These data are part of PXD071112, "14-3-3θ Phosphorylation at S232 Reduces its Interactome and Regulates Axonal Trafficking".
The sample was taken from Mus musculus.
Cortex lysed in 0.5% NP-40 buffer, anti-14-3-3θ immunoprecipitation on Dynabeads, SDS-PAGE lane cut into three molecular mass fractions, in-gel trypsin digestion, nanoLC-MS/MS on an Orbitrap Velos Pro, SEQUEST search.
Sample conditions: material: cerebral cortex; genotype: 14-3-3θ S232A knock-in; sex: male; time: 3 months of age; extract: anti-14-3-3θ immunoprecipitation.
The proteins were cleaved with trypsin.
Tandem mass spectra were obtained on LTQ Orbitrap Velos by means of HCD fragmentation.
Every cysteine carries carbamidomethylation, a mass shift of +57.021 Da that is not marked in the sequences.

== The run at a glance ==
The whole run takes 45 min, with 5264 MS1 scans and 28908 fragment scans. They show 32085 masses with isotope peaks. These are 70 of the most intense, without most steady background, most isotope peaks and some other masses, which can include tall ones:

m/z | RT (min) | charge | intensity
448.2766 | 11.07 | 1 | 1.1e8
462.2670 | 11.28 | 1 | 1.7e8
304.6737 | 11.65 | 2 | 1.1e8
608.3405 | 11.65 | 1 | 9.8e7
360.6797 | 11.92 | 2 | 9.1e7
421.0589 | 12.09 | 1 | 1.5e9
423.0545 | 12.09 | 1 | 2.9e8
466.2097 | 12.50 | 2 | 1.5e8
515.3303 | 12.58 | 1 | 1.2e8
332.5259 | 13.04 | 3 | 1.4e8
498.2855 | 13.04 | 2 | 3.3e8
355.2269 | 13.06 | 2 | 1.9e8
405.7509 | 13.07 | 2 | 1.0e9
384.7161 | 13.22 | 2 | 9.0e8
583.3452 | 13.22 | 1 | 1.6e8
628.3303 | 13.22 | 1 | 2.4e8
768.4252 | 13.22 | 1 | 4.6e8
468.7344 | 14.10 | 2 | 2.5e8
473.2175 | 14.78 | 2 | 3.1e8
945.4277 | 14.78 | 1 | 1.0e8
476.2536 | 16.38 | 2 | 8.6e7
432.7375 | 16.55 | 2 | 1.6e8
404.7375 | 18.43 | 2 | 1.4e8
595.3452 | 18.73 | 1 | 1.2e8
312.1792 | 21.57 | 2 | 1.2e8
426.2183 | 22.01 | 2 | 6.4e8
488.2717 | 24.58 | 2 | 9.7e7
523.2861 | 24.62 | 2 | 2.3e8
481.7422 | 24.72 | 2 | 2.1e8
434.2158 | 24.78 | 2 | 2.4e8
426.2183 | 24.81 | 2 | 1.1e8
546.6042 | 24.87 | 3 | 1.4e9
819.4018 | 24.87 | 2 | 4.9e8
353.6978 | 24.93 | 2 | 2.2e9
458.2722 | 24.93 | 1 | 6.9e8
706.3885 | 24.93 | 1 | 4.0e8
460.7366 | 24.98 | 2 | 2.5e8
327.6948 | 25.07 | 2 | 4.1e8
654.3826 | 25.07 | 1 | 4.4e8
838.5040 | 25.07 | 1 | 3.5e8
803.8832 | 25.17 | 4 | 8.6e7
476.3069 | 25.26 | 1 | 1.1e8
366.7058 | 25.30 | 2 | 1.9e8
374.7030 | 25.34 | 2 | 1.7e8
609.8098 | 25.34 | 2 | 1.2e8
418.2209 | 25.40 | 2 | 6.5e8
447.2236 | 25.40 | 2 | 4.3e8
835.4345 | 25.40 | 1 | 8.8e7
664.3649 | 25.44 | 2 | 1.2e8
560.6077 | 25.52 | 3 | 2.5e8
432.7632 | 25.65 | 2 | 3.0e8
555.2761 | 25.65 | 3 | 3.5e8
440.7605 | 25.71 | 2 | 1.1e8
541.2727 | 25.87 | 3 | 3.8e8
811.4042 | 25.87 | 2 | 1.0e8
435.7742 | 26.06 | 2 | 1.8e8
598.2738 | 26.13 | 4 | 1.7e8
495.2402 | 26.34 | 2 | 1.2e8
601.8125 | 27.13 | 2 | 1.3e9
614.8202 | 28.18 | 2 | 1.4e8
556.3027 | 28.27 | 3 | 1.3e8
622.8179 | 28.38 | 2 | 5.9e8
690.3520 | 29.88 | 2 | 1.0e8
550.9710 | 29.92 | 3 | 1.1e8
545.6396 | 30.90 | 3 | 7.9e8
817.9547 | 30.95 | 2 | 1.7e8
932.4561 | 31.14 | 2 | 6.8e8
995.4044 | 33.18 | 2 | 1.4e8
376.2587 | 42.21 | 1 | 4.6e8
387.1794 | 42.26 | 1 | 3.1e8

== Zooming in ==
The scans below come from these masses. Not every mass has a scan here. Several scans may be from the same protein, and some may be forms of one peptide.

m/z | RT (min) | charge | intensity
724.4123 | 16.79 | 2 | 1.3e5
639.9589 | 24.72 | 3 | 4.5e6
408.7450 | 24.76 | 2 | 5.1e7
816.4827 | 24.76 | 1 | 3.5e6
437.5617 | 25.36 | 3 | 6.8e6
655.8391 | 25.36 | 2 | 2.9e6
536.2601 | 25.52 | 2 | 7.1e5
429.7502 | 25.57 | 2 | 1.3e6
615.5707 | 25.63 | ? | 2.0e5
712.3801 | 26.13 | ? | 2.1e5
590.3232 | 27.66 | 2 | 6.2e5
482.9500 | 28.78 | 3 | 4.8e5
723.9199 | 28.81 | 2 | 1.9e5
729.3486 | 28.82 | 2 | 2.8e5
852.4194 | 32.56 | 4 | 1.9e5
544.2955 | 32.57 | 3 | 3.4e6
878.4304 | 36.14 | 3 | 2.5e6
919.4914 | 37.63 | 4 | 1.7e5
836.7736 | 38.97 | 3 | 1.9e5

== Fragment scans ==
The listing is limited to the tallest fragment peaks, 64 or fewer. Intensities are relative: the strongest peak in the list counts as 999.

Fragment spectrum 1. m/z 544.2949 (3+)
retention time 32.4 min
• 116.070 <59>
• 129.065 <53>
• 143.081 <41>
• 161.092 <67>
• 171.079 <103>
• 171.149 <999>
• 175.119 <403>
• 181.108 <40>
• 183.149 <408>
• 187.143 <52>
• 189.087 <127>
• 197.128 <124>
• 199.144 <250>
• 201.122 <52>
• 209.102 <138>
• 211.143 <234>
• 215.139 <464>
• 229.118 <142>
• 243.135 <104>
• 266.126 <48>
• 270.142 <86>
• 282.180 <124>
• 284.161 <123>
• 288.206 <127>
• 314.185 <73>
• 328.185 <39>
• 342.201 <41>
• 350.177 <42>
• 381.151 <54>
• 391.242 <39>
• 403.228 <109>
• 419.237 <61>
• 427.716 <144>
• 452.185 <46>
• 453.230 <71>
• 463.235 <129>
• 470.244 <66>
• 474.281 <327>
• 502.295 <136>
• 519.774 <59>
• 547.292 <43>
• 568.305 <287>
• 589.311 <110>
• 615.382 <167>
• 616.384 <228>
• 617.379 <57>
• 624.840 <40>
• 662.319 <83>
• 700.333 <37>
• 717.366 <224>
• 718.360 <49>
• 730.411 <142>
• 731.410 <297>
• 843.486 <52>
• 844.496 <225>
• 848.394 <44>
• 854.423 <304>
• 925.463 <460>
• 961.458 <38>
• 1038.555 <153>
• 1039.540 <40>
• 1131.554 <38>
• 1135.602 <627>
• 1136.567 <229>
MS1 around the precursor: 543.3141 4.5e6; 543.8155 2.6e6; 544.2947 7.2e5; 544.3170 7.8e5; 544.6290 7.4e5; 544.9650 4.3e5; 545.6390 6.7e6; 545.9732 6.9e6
Peaks accounted for: no assignments
Peptide call: no peptide assigned

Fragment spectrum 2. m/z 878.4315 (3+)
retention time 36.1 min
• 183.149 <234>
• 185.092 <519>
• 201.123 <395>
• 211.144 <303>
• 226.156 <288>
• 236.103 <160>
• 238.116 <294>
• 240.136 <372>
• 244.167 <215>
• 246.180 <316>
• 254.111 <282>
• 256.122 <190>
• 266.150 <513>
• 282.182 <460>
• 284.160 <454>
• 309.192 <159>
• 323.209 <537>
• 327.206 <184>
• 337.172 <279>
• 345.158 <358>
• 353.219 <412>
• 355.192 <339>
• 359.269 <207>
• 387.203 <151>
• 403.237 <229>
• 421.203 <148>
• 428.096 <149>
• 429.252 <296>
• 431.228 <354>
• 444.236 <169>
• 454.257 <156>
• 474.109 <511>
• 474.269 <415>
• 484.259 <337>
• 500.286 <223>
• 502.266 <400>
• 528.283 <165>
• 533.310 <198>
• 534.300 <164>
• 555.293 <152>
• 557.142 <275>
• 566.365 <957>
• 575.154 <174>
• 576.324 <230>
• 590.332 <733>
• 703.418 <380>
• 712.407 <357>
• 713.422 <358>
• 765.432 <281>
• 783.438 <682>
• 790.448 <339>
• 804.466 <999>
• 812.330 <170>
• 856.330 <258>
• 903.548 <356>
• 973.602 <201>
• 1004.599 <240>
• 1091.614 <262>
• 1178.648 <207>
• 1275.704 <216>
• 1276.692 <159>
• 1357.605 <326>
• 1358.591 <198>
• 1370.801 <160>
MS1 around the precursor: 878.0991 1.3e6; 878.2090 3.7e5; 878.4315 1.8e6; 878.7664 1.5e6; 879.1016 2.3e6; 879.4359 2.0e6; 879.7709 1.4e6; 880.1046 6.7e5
Peaks accounted for: y2 at 246.180, y3 at 359.269, y4-NH3 at 502.266, y5 at 576.324, y7 at 790.448
Peptide call: PPSVYPLAPGCGDTTGSSVTLGCLVK
Est. probability: 45%
Alternative assignments: other, probability 55%
From: Immunoglobulin heavy constant gamma 2B (Ighg2b, P01867), if the peptide is right

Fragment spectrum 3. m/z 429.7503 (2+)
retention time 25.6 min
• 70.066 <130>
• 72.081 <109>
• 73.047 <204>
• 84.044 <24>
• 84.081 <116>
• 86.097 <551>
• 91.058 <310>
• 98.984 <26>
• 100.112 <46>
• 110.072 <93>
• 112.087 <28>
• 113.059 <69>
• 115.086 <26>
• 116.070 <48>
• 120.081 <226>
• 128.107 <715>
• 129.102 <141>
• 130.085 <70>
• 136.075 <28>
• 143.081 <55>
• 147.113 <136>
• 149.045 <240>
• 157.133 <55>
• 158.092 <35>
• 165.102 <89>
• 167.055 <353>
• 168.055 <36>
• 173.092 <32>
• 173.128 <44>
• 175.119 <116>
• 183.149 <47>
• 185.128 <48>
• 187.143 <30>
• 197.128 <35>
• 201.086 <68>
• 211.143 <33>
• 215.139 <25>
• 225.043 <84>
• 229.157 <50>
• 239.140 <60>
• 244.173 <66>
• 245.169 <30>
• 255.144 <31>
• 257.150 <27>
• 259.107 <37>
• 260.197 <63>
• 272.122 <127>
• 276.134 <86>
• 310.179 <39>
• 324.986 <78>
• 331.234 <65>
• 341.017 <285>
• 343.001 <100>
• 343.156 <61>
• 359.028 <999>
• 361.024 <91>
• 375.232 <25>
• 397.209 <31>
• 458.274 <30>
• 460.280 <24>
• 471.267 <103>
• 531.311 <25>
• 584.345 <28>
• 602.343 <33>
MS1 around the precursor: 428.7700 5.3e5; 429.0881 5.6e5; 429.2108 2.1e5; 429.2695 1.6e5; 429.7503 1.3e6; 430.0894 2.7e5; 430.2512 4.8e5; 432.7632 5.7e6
Peaks accounted for: imm(E-H2O) at 84.044, imm(K-NH3) at 84.081, imm(L/I) at 86.097, a1 at 128.107, y1-H2O at 129.102, y1-NH3 at 130.085, y1 at 147.113, a2 at 229.157, b2-H2O at 239.140, b2 at 257.150, y2 at 260.197, internal-AAE at 272.122, b3-H2O at 310.179, y3 at 331.234, y4 at 460.280, y5 at 531.311, y6-H2O at 584.345, y6 at 602.343
Peptide call: [+42.0106]-ITAAEALK
Est. probability: 70%
Alternative assignments: other, probability 30%
From: Calcium/calmodulin-dependent protein kinase type II subunit alpha (Camk2a, P11798), if the peptide is right

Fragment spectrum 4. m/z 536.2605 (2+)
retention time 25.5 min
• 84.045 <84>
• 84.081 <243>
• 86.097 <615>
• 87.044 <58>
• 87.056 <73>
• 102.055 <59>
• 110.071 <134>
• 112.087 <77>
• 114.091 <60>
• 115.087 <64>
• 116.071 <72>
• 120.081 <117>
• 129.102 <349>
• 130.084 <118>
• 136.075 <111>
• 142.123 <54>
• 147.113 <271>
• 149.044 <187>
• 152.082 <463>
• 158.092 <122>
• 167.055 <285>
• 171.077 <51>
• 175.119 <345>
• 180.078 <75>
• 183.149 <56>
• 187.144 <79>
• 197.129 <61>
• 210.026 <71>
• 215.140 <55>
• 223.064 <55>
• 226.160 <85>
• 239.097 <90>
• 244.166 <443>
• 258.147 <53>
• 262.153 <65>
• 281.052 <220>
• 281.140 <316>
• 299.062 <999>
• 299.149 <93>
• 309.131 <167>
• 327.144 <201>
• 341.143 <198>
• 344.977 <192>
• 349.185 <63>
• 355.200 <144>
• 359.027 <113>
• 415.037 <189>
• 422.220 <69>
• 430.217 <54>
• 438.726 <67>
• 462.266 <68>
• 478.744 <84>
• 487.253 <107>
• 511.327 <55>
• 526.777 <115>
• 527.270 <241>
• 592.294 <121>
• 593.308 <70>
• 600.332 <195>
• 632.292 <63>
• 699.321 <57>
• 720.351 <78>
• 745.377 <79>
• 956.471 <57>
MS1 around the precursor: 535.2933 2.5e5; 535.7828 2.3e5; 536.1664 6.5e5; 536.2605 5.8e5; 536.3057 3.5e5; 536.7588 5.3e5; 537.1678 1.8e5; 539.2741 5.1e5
Peaks accounted for: imm(E-H2O) at 84.045, imm(K-NH3) at 84.081, imm(L/I) at 86.097, imm(E) at 102.055, imm(H) at 110.071, imm(F) at 120.081, y1-H2O at 129.102, y1-NH3 at 130.084, y1 at 147.113, a1 at 152.082, b1 at 180.078, y2 at 244.166, internal-ISG at 258.147, a2 at 299.149, b2-H2O at 309.131, b2 at 327.144, y3-H2O at 355.200, b3-H2O at 422.220, b4 at 527.270, y6 at 632.292, b6 at 699.321, y7 at 745.377
Peptide call: [+42.0106]-HFISGDEPK
Est. probability: 85%
Alternative assignments: other, probability 15%
From: 2',3'-cyclic-nucleotide 3'-phosphodiesterase (Cnp, P16330)

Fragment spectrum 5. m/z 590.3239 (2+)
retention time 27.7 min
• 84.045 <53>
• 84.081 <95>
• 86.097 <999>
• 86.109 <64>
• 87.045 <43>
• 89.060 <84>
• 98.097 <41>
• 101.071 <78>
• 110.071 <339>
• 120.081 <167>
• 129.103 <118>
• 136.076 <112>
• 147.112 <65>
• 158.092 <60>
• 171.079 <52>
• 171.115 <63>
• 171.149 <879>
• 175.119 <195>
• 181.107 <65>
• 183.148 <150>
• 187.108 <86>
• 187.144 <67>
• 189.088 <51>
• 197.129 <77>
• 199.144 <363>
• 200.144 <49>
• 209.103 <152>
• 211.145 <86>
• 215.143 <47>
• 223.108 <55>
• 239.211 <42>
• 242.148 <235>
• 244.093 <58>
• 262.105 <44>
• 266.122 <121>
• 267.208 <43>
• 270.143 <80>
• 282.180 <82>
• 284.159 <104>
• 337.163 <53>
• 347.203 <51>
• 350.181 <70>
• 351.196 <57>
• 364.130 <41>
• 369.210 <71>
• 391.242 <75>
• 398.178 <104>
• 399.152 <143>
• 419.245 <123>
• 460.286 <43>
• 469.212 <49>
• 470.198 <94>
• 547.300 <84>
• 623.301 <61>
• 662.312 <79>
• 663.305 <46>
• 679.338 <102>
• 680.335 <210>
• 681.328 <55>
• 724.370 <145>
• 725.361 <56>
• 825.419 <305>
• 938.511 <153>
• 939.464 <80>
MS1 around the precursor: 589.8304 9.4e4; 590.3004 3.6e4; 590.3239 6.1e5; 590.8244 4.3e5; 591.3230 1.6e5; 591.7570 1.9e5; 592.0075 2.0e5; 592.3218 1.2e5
Peaks accounted for: imm(L/I) at 86.097, a2 at 101.071, y1-NH3 at 158.092, y1 at 175.119, b3 at 242.148, y3 at 347.203, y4 at 460.286, y6 at 724.370, y7 at 825.419, y8 at 938.511
Peptide call: GAILTTM[+31.9898]LATR
Est. probability: 90%
From: Calcium/calmodulin-dependent protein kinase type II subunit alpha (Camk2a, P11798) (or a close relative)

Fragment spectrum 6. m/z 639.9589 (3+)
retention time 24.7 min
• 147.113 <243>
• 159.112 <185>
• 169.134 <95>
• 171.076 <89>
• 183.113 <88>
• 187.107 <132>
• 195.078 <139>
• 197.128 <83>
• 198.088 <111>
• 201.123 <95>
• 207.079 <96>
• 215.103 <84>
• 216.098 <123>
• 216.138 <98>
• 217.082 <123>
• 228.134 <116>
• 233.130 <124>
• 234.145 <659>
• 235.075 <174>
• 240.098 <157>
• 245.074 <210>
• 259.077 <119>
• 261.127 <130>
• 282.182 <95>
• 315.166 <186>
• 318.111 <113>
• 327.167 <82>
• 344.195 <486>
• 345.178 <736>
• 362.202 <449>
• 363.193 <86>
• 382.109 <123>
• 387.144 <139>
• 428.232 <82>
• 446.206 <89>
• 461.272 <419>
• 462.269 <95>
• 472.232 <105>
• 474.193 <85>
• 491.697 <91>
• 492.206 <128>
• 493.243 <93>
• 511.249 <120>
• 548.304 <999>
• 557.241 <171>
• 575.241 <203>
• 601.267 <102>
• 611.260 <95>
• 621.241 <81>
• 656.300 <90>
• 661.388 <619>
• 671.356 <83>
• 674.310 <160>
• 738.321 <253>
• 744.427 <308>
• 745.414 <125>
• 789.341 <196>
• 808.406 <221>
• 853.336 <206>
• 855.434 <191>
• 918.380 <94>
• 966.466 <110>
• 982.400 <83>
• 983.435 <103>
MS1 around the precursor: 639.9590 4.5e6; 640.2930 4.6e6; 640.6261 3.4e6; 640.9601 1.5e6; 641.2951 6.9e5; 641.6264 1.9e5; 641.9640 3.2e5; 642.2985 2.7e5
Peaks accounted for: y1 at 147.113, internal-SV-CO at 159.112, internal-LS-H2O at 183.113, internal-SV at 187.107, internal-QS-H2O at 198.088, internal-LS at 201.123, internal-VD at 215.103, internal-QS at 216.098, y2-H2O at 216.138, internal-DE-CO at 217.082, internal-VQ at 228.134, internal-M[+15.9949]L-CO at 233.130, y2 at 234.145, internal-DE at 245.074, internal-M[+15.9949]L at 261.127, internal-SVQ at 315.166, y3-H2O at 344.195, y3-NH3 at 345.178, y3 at 362.202, b3 at 382.109, y4 at 461.272, b8²⁺ at 491.697, y5 at 548.304, b5-H2O at 621.241, y6 at 661.388, b6 at 738.321, y7-CH4SO at 744.427, b7 at 853.336
Peptide call: M[+31.9898]SMKEVDEQM[+15.9949]LSVQSK
Est. probability: 50%
Alternative assignments: MSM[+31.9898]KEVDEQM[+15.9949]LSVQSK, probability 35%
The peaks do not settle the modification site.
From: Tubulin beta-4A chain (Tubb4a, Q9D6F9)

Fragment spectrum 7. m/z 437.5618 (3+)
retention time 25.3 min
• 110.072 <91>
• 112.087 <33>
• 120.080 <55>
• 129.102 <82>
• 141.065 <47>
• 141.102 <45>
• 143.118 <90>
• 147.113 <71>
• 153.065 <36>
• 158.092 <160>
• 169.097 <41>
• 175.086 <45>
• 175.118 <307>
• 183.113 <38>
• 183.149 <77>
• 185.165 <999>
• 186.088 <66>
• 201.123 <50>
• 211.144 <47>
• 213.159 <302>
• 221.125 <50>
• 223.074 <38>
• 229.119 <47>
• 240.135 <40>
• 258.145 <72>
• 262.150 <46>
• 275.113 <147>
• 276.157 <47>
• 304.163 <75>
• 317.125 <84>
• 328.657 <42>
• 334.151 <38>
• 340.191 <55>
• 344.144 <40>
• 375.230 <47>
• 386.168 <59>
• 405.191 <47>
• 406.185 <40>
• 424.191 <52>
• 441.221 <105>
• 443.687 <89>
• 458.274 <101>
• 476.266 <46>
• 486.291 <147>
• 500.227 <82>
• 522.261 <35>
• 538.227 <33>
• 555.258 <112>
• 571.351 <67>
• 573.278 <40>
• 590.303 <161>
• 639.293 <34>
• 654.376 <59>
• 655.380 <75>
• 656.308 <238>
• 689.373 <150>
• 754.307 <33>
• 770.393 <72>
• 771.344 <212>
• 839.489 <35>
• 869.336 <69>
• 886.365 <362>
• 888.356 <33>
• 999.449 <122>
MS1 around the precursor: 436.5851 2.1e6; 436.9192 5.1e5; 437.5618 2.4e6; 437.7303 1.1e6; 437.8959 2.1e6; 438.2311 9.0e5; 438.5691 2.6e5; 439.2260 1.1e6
Peaks accounted for: imm(H) at 110.072, imm(R-NH3) at 112.087, y1-NH3 at 158.092, y1 at 175.118, a2 at 185.165, internal-LD-CO at 201.123, b2 at 213.159, internal-LD at 229.119, y2 at 304.163, y5²⁺ at 328.657, internal-LDD at 344.144, y6²⁺ at 386.168, y3-NH3 at 424.191, y3 at 441.221, y7²⁺ at 443.687, y8²⁺ at 500.227, y4-NH3 at 538.227, y4 at 555.258, y5-NH3 at 639.293, y5 at 656.308, y6-NH3 at 754.307, y6 at 771.344, y7-NH3 at 869.336, y7 at 886.365, y8 at 999.449
Peptide call: VLVLDDTNHER
Est. probability: 99%
From: 2',3'-cyclic-nucleotide 3'-phosphodiesterase (Cnp, P16330)

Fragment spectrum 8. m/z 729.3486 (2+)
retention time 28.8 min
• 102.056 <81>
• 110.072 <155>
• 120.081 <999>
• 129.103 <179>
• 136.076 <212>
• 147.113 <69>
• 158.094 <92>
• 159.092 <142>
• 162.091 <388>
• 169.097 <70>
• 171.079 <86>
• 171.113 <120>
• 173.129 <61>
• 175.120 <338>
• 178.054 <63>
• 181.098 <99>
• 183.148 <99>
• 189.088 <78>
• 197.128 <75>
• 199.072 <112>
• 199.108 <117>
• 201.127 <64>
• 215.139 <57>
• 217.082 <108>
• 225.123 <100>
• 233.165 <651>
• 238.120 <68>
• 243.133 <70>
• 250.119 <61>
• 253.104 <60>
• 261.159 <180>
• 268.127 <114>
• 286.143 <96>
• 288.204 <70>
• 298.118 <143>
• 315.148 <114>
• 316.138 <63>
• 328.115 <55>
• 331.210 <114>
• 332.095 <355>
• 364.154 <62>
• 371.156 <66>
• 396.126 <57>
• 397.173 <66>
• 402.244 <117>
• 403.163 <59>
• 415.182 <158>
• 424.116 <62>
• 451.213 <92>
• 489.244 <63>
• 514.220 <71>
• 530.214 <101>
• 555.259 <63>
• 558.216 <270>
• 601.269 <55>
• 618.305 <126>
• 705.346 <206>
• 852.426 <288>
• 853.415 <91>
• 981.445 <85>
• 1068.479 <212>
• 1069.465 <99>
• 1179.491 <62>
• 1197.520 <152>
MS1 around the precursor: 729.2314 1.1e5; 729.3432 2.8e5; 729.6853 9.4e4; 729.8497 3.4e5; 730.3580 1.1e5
Peaks accounted for: imm(E) at 102.056, imm(F) at 120.081, y1-NH3 at 158.094, y1 at 175.120, a2 at 233.165, b2 at 261.159, y2 at 288.204, y3 at 402.244, y5 at 618.305, y6 at 705.346, y7 at 852.426, y8 at 981.445, y9 at 1068.479, y10 at 1197.520
Peptide call: FLESEFSSENLR
Est. probability: 99%
From: Regulator of G-protein signaling 6 (Rgs6, Q9Z2H2) (or a close relative)

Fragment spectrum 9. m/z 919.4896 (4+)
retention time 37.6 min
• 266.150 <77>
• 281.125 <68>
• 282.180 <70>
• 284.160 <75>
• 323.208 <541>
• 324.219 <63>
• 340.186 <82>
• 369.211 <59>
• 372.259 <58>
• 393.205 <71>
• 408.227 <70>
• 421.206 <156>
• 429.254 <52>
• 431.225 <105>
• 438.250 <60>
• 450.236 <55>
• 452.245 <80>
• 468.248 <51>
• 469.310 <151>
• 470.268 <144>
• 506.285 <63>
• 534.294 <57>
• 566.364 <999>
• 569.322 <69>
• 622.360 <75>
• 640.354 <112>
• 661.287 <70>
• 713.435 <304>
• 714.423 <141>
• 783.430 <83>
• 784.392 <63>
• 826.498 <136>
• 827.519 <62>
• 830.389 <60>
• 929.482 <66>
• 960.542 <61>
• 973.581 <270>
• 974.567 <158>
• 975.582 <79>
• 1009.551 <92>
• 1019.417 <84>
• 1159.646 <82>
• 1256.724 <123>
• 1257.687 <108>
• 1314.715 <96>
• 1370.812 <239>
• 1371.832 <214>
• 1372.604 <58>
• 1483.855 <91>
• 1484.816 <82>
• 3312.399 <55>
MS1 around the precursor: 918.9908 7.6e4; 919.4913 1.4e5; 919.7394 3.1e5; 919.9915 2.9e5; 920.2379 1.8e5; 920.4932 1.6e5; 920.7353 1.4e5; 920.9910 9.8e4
Peaks accounted for: internal-PSV-H2O at 266.150, internal-PSV at 284.160, internal-PPK at 323.208, internal-PEL at 340.186, b3 at 369.211, y3 at 372.259, internal-FIF at 408.227, internal-PPPE at 421.206, internal-PSVF at 431.225, b4-H2O at 452.245, y4 at 469.310, b4 at 470.268, y5 at 566.364, b5 at 569.322, b6-H2O at 622.360, b6 at 640.354, y6 at 713.435, y7 at 826.498, y18²⁺ at 960.542, y8 at 973.581, y11 at 1256.724, y14 at 1483.855
Peptide call: [+26.0157]-VDKTVAPSTCSKPTCPPPELLGGPSVFIFPPKPK
Est. probability: 35%
Alternative assignments: other, probability 65%

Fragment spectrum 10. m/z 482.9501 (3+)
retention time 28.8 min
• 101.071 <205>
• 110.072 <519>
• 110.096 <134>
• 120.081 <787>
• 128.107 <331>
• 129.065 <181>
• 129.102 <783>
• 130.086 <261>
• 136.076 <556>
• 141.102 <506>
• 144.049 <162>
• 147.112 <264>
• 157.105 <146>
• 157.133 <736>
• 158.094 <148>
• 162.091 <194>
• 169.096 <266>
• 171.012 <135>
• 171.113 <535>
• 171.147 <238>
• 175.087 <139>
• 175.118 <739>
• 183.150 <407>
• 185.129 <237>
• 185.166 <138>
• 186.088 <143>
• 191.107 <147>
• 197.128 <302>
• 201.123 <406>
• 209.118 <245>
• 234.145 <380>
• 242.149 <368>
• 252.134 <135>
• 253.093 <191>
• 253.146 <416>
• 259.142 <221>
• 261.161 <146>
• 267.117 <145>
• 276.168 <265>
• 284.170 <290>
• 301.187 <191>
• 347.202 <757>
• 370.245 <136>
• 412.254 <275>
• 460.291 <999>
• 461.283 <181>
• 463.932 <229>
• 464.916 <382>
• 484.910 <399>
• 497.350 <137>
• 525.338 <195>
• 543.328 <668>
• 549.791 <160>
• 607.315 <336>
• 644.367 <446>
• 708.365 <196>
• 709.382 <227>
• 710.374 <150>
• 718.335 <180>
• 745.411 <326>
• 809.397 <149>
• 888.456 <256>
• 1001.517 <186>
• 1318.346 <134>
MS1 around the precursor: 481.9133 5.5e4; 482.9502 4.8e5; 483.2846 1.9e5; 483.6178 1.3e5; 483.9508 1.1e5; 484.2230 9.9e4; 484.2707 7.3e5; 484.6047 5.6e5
Relative to scan 5, this peptide measures about 267.20 Da heavier. Shared peaks include scan 5's y1, y3 and y4.
Peaks accounted for: a1 at 128.107, y1-NH3 at 158.094, b3²⁺ at 171.113, y1 at 175.118, internal-GAI at 242.149, y2-NH3 at 259.142, y2 at 276.168, y3 at 347.202, b7²⁺ at 370.245, b4 at 412.254, y4 at 460.291, b5 at 525.338, y5 at 607.315, y6-CH4SO at 644.367, y6 at 708.365
Peptide call: [+42.0106]-LKGAILTTM[+15.9949]LATR
Est. probability: 85%
Alternative assignments: other, probability 15%
From: Calcium/calmodulin-dependent protein kinase type II subunit alpha (Camk2a, P11798) (or a close relative)

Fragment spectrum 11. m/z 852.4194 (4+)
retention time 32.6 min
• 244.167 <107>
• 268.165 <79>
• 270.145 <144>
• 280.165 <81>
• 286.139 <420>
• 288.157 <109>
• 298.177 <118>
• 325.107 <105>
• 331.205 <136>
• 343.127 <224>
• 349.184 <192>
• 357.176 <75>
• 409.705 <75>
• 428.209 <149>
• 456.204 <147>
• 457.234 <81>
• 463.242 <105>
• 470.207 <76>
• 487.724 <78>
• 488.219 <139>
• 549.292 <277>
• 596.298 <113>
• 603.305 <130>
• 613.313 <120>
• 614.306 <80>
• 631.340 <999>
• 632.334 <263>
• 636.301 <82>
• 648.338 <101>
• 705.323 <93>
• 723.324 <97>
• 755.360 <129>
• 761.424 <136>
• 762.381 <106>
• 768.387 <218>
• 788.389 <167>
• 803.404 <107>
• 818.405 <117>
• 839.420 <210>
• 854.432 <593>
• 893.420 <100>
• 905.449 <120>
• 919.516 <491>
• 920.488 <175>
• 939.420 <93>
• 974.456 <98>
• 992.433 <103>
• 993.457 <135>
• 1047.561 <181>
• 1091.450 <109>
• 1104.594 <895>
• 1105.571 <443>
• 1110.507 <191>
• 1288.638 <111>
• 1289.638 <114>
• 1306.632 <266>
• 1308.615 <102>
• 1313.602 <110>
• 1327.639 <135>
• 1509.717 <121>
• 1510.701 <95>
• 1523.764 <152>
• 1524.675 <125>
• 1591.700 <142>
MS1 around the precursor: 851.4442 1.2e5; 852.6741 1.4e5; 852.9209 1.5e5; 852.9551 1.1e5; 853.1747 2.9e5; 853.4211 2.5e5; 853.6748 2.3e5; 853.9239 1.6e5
Peaks accounted for: no assignments
Peptide call: no reliable match

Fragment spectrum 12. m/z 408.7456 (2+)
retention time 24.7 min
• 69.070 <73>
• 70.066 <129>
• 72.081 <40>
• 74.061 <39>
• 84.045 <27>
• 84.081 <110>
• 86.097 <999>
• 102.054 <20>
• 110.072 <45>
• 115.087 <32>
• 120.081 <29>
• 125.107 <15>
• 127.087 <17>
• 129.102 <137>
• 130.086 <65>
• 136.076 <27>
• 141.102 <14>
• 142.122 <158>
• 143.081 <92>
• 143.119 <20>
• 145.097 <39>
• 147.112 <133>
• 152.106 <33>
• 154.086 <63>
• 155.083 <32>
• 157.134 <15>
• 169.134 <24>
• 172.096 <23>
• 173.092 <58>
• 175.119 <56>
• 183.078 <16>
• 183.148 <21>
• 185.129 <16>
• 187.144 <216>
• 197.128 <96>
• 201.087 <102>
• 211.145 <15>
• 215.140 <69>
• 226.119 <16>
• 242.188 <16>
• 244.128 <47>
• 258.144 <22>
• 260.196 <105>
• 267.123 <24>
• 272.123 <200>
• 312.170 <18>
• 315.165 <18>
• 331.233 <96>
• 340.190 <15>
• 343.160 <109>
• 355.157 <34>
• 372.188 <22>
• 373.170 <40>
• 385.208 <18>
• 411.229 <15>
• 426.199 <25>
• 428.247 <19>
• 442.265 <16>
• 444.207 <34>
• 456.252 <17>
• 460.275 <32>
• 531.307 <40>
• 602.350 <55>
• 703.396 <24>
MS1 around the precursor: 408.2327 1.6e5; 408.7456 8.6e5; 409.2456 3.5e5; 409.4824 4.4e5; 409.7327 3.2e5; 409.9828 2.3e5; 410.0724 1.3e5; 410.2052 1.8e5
Peaks accounted for: imm(T) at 74.061, imm(E-H2O) at 84.045, imm(K-NH3) at 84.081, imm(L/I) at 86.097, imm(E) at 102.054, internal-AA-CO at 115.087, y1-H2O at 129.102, y1-NH3 at 130.086, internal-AA at 143.081, internal-TA-CO at 145.097, y1 at 147.112, internal-TA-H2O at 155.083, internal-AL-CO at 157.134, internal-TA at 173.092, internal-AL at 185.129, a2 at 187.144, b2-H2O at 197.128, internal-AE at 201.087, b2 at 215.140, internal-TAA-H2O at 226.119, y2-H2O at 242.188, internal-TAA at 244.128, y2 at 260.196, internal-AAE at 272.123, y3 at 331.233, internal-AAEA at 343.160, internal-TAAE at 373.170, internal-AEAL at 385.208, y4-H2O at 442.265, y4 at 460.275, y5 at 531.307, y6 at 602.350, y7 at 703.396
Peptide call: ITAAEALK
Est. probability: 99%
From: Calcium/calmodulin-dependent protein kinase type II subunit alpha (Camk2a, P11798)

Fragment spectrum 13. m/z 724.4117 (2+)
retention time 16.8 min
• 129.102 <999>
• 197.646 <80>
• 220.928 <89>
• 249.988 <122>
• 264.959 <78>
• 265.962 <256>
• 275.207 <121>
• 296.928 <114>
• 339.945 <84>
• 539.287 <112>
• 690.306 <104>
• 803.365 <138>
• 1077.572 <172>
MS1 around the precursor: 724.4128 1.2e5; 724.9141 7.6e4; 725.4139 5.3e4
Peaks accounted for: y9²⁺ at 539.287, y9 at 1077.572
Peptide call: KQITFLNAQIDR selected as M+1
Est. probability: 55%
Alternative assignments: other, probability 45%
From: Regulator of G-protein signaling 6 (Rgs6, Q9Z2H2), if the peptide is right

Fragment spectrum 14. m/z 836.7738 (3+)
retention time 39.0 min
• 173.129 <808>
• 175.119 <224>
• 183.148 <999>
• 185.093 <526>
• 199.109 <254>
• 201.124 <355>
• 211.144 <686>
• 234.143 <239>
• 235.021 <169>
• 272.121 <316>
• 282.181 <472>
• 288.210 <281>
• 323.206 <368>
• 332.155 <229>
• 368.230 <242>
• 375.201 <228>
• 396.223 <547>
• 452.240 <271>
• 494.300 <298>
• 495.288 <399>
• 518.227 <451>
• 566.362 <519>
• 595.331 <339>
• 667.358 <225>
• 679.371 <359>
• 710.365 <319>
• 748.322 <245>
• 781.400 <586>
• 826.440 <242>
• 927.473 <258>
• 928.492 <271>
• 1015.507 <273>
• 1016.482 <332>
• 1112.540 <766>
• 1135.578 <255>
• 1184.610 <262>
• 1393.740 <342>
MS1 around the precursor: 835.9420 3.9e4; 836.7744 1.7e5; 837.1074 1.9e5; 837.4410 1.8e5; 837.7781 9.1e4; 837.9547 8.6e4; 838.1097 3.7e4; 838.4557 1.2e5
Peaks accounted for: y2 at 234.143, b3-H2O at 272.121, internal-PIA at 282.181, internal-QVF at 375.201, internal-PGIQ at 396.223, y4 at 494.300, internal-PGIQV at 495.288, y6 at 710.365, y7 at 781.400, y8 at 928.492, y9 at 1015.507, y10 at 1112.540, y13 at 1393.740
Peptide call: STTPSPGIQVFPIAPSFADTFLSK
Est. probability: 90%

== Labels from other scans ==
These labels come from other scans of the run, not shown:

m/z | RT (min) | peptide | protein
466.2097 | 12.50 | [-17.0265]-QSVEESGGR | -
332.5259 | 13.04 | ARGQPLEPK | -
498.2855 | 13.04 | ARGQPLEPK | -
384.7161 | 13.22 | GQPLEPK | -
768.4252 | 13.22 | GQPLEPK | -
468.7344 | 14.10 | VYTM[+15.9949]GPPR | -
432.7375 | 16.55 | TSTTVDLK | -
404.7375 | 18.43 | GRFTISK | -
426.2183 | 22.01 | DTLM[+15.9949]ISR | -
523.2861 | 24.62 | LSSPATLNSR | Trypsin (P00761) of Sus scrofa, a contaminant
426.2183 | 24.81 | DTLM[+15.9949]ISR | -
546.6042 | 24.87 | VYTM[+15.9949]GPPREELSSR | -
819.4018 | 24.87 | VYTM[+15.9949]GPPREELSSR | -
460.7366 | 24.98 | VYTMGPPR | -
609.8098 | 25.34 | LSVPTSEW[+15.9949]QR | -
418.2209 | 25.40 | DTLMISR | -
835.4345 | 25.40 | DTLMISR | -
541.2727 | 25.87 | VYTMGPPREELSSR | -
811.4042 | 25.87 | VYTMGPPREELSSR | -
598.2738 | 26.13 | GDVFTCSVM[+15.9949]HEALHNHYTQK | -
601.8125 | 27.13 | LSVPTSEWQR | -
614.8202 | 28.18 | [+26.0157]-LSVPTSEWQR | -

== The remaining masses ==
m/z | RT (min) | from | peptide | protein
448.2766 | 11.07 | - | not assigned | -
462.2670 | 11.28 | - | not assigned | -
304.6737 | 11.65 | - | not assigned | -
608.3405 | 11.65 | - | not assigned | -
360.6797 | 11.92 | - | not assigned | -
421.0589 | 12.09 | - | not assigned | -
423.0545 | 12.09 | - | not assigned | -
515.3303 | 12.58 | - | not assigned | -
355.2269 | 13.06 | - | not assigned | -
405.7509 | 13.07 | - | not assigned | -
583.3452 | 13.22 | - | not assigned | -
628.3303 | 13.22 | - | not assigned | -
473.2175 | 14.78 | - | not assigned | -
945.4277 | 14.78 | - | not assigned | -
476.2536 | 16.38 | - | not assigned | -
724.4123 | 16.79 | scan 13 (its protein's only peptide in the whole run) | KQITFLNAQIDR selected as M+1 (uncertain) | Rgs6, if the peptide is right (rests on one peptide)
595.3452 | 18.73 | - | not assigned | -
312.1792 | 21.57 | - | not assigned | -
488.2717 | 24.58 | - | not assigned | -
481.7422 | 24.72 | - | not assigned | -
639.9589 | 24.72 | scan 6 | M[+31.9898]SMKEVDEQM[+15.9949]LSVQSK (site uncertain) | Tubb4a
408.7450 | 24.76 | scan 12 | ITAAEALK | Camk2a
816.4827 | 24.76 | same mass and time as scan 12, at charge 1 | ITAAEALK | Camk2a
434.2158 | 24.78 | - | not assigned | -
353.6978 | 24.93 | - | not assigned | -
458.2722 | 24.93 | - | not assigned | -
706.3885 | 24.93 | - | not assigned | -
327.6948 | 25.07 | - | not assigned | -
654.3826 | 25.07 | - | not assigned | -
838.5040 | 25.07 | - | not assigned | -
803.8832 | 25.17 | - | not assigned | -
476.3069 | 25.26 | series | likely an ethoxylated polymer, one of a series 44.026 Da apart in neutral mass | -
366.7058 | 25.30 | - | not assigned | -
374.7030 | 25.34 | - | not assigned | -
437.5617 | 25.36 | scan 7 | VLVLDDTNHER | Cnp
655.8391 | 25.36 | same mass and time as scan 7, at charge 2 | VLVLDDTNHER | Cnp
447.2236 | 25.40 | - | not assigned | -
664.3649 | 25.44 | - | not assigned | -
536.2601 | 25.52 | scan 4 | [+42.0106]-HFISGDEPK | Cnp
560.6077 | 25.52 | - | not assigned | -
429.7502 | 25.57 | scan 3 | [+42.0106]-ITAAEALK (uncertain) | Camk2a, if the peptide is right
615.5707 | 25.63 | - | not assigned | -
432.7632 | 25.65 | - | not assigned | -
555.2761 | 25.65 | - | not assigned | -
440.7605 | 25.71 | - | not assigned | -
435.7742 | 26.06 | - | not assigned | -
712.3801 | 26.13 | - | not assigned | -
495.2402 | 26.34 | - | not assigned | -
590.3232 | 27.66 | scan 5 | GAILTTM[+31.9898]LATR | Camk2a (or a close relative)
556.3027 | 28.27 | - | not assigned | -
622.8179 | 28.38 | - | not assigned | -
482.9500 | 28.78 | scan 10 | [+42.0106]-LKGAILTTM[+15.9949]LATR | Camk2a (or a close relative)
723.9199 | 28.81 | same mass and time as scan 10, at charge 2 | [+42.0106]-LKGAILTTM[+15.9949]LATR | Camk2a (or a close relative)
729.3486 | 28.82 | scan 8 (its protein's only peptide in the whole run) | FLESEFSSENLR | Rgs6 (or a close relative) (rests on one peptide)
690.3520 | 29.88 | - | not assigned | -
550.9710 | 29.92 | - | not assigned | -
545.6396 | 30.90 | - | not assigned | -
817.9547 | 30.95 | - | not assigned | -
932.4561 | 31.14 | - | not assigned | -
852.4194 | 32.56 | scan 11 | not assigned | -
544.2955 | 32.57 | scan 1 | not assigned | -
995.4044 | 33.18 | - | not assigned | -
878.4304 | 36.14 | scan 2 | PPSVYPLAPGCGDTTGSSVTLGCLVK (only a guess) | Ighg2b, if the peptide is right
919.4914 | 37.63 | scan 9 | [+26.0157]-VDKTVAPSTCSKPTCPPPELLGGPSVFIFPPKPK (only a guess) | -
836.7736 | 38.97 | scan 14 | STTPSPGIQVFPIAPSFADTFLSK | -
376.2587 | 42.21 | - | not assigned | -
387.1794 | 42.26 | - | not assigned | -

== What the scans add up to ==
- Scans 4 and 7: 2 peptides of 2',3'-cyclic-nucleotide 3'-phosphodiesterase (Cnp, P16330). These scans cover residues 117-127 and 224-232 of its 420 residues.
- Scans 5, 10 and 12: 3 peptides of Calcium/calmodulin-dependent protein kinase type II subunit alpha (Camk2a, P11798). These scans cover residues 260-267 and 299-311 of its 478 residues. 2 of the peptides could also come from a close relative. Scan 3 may belong here too.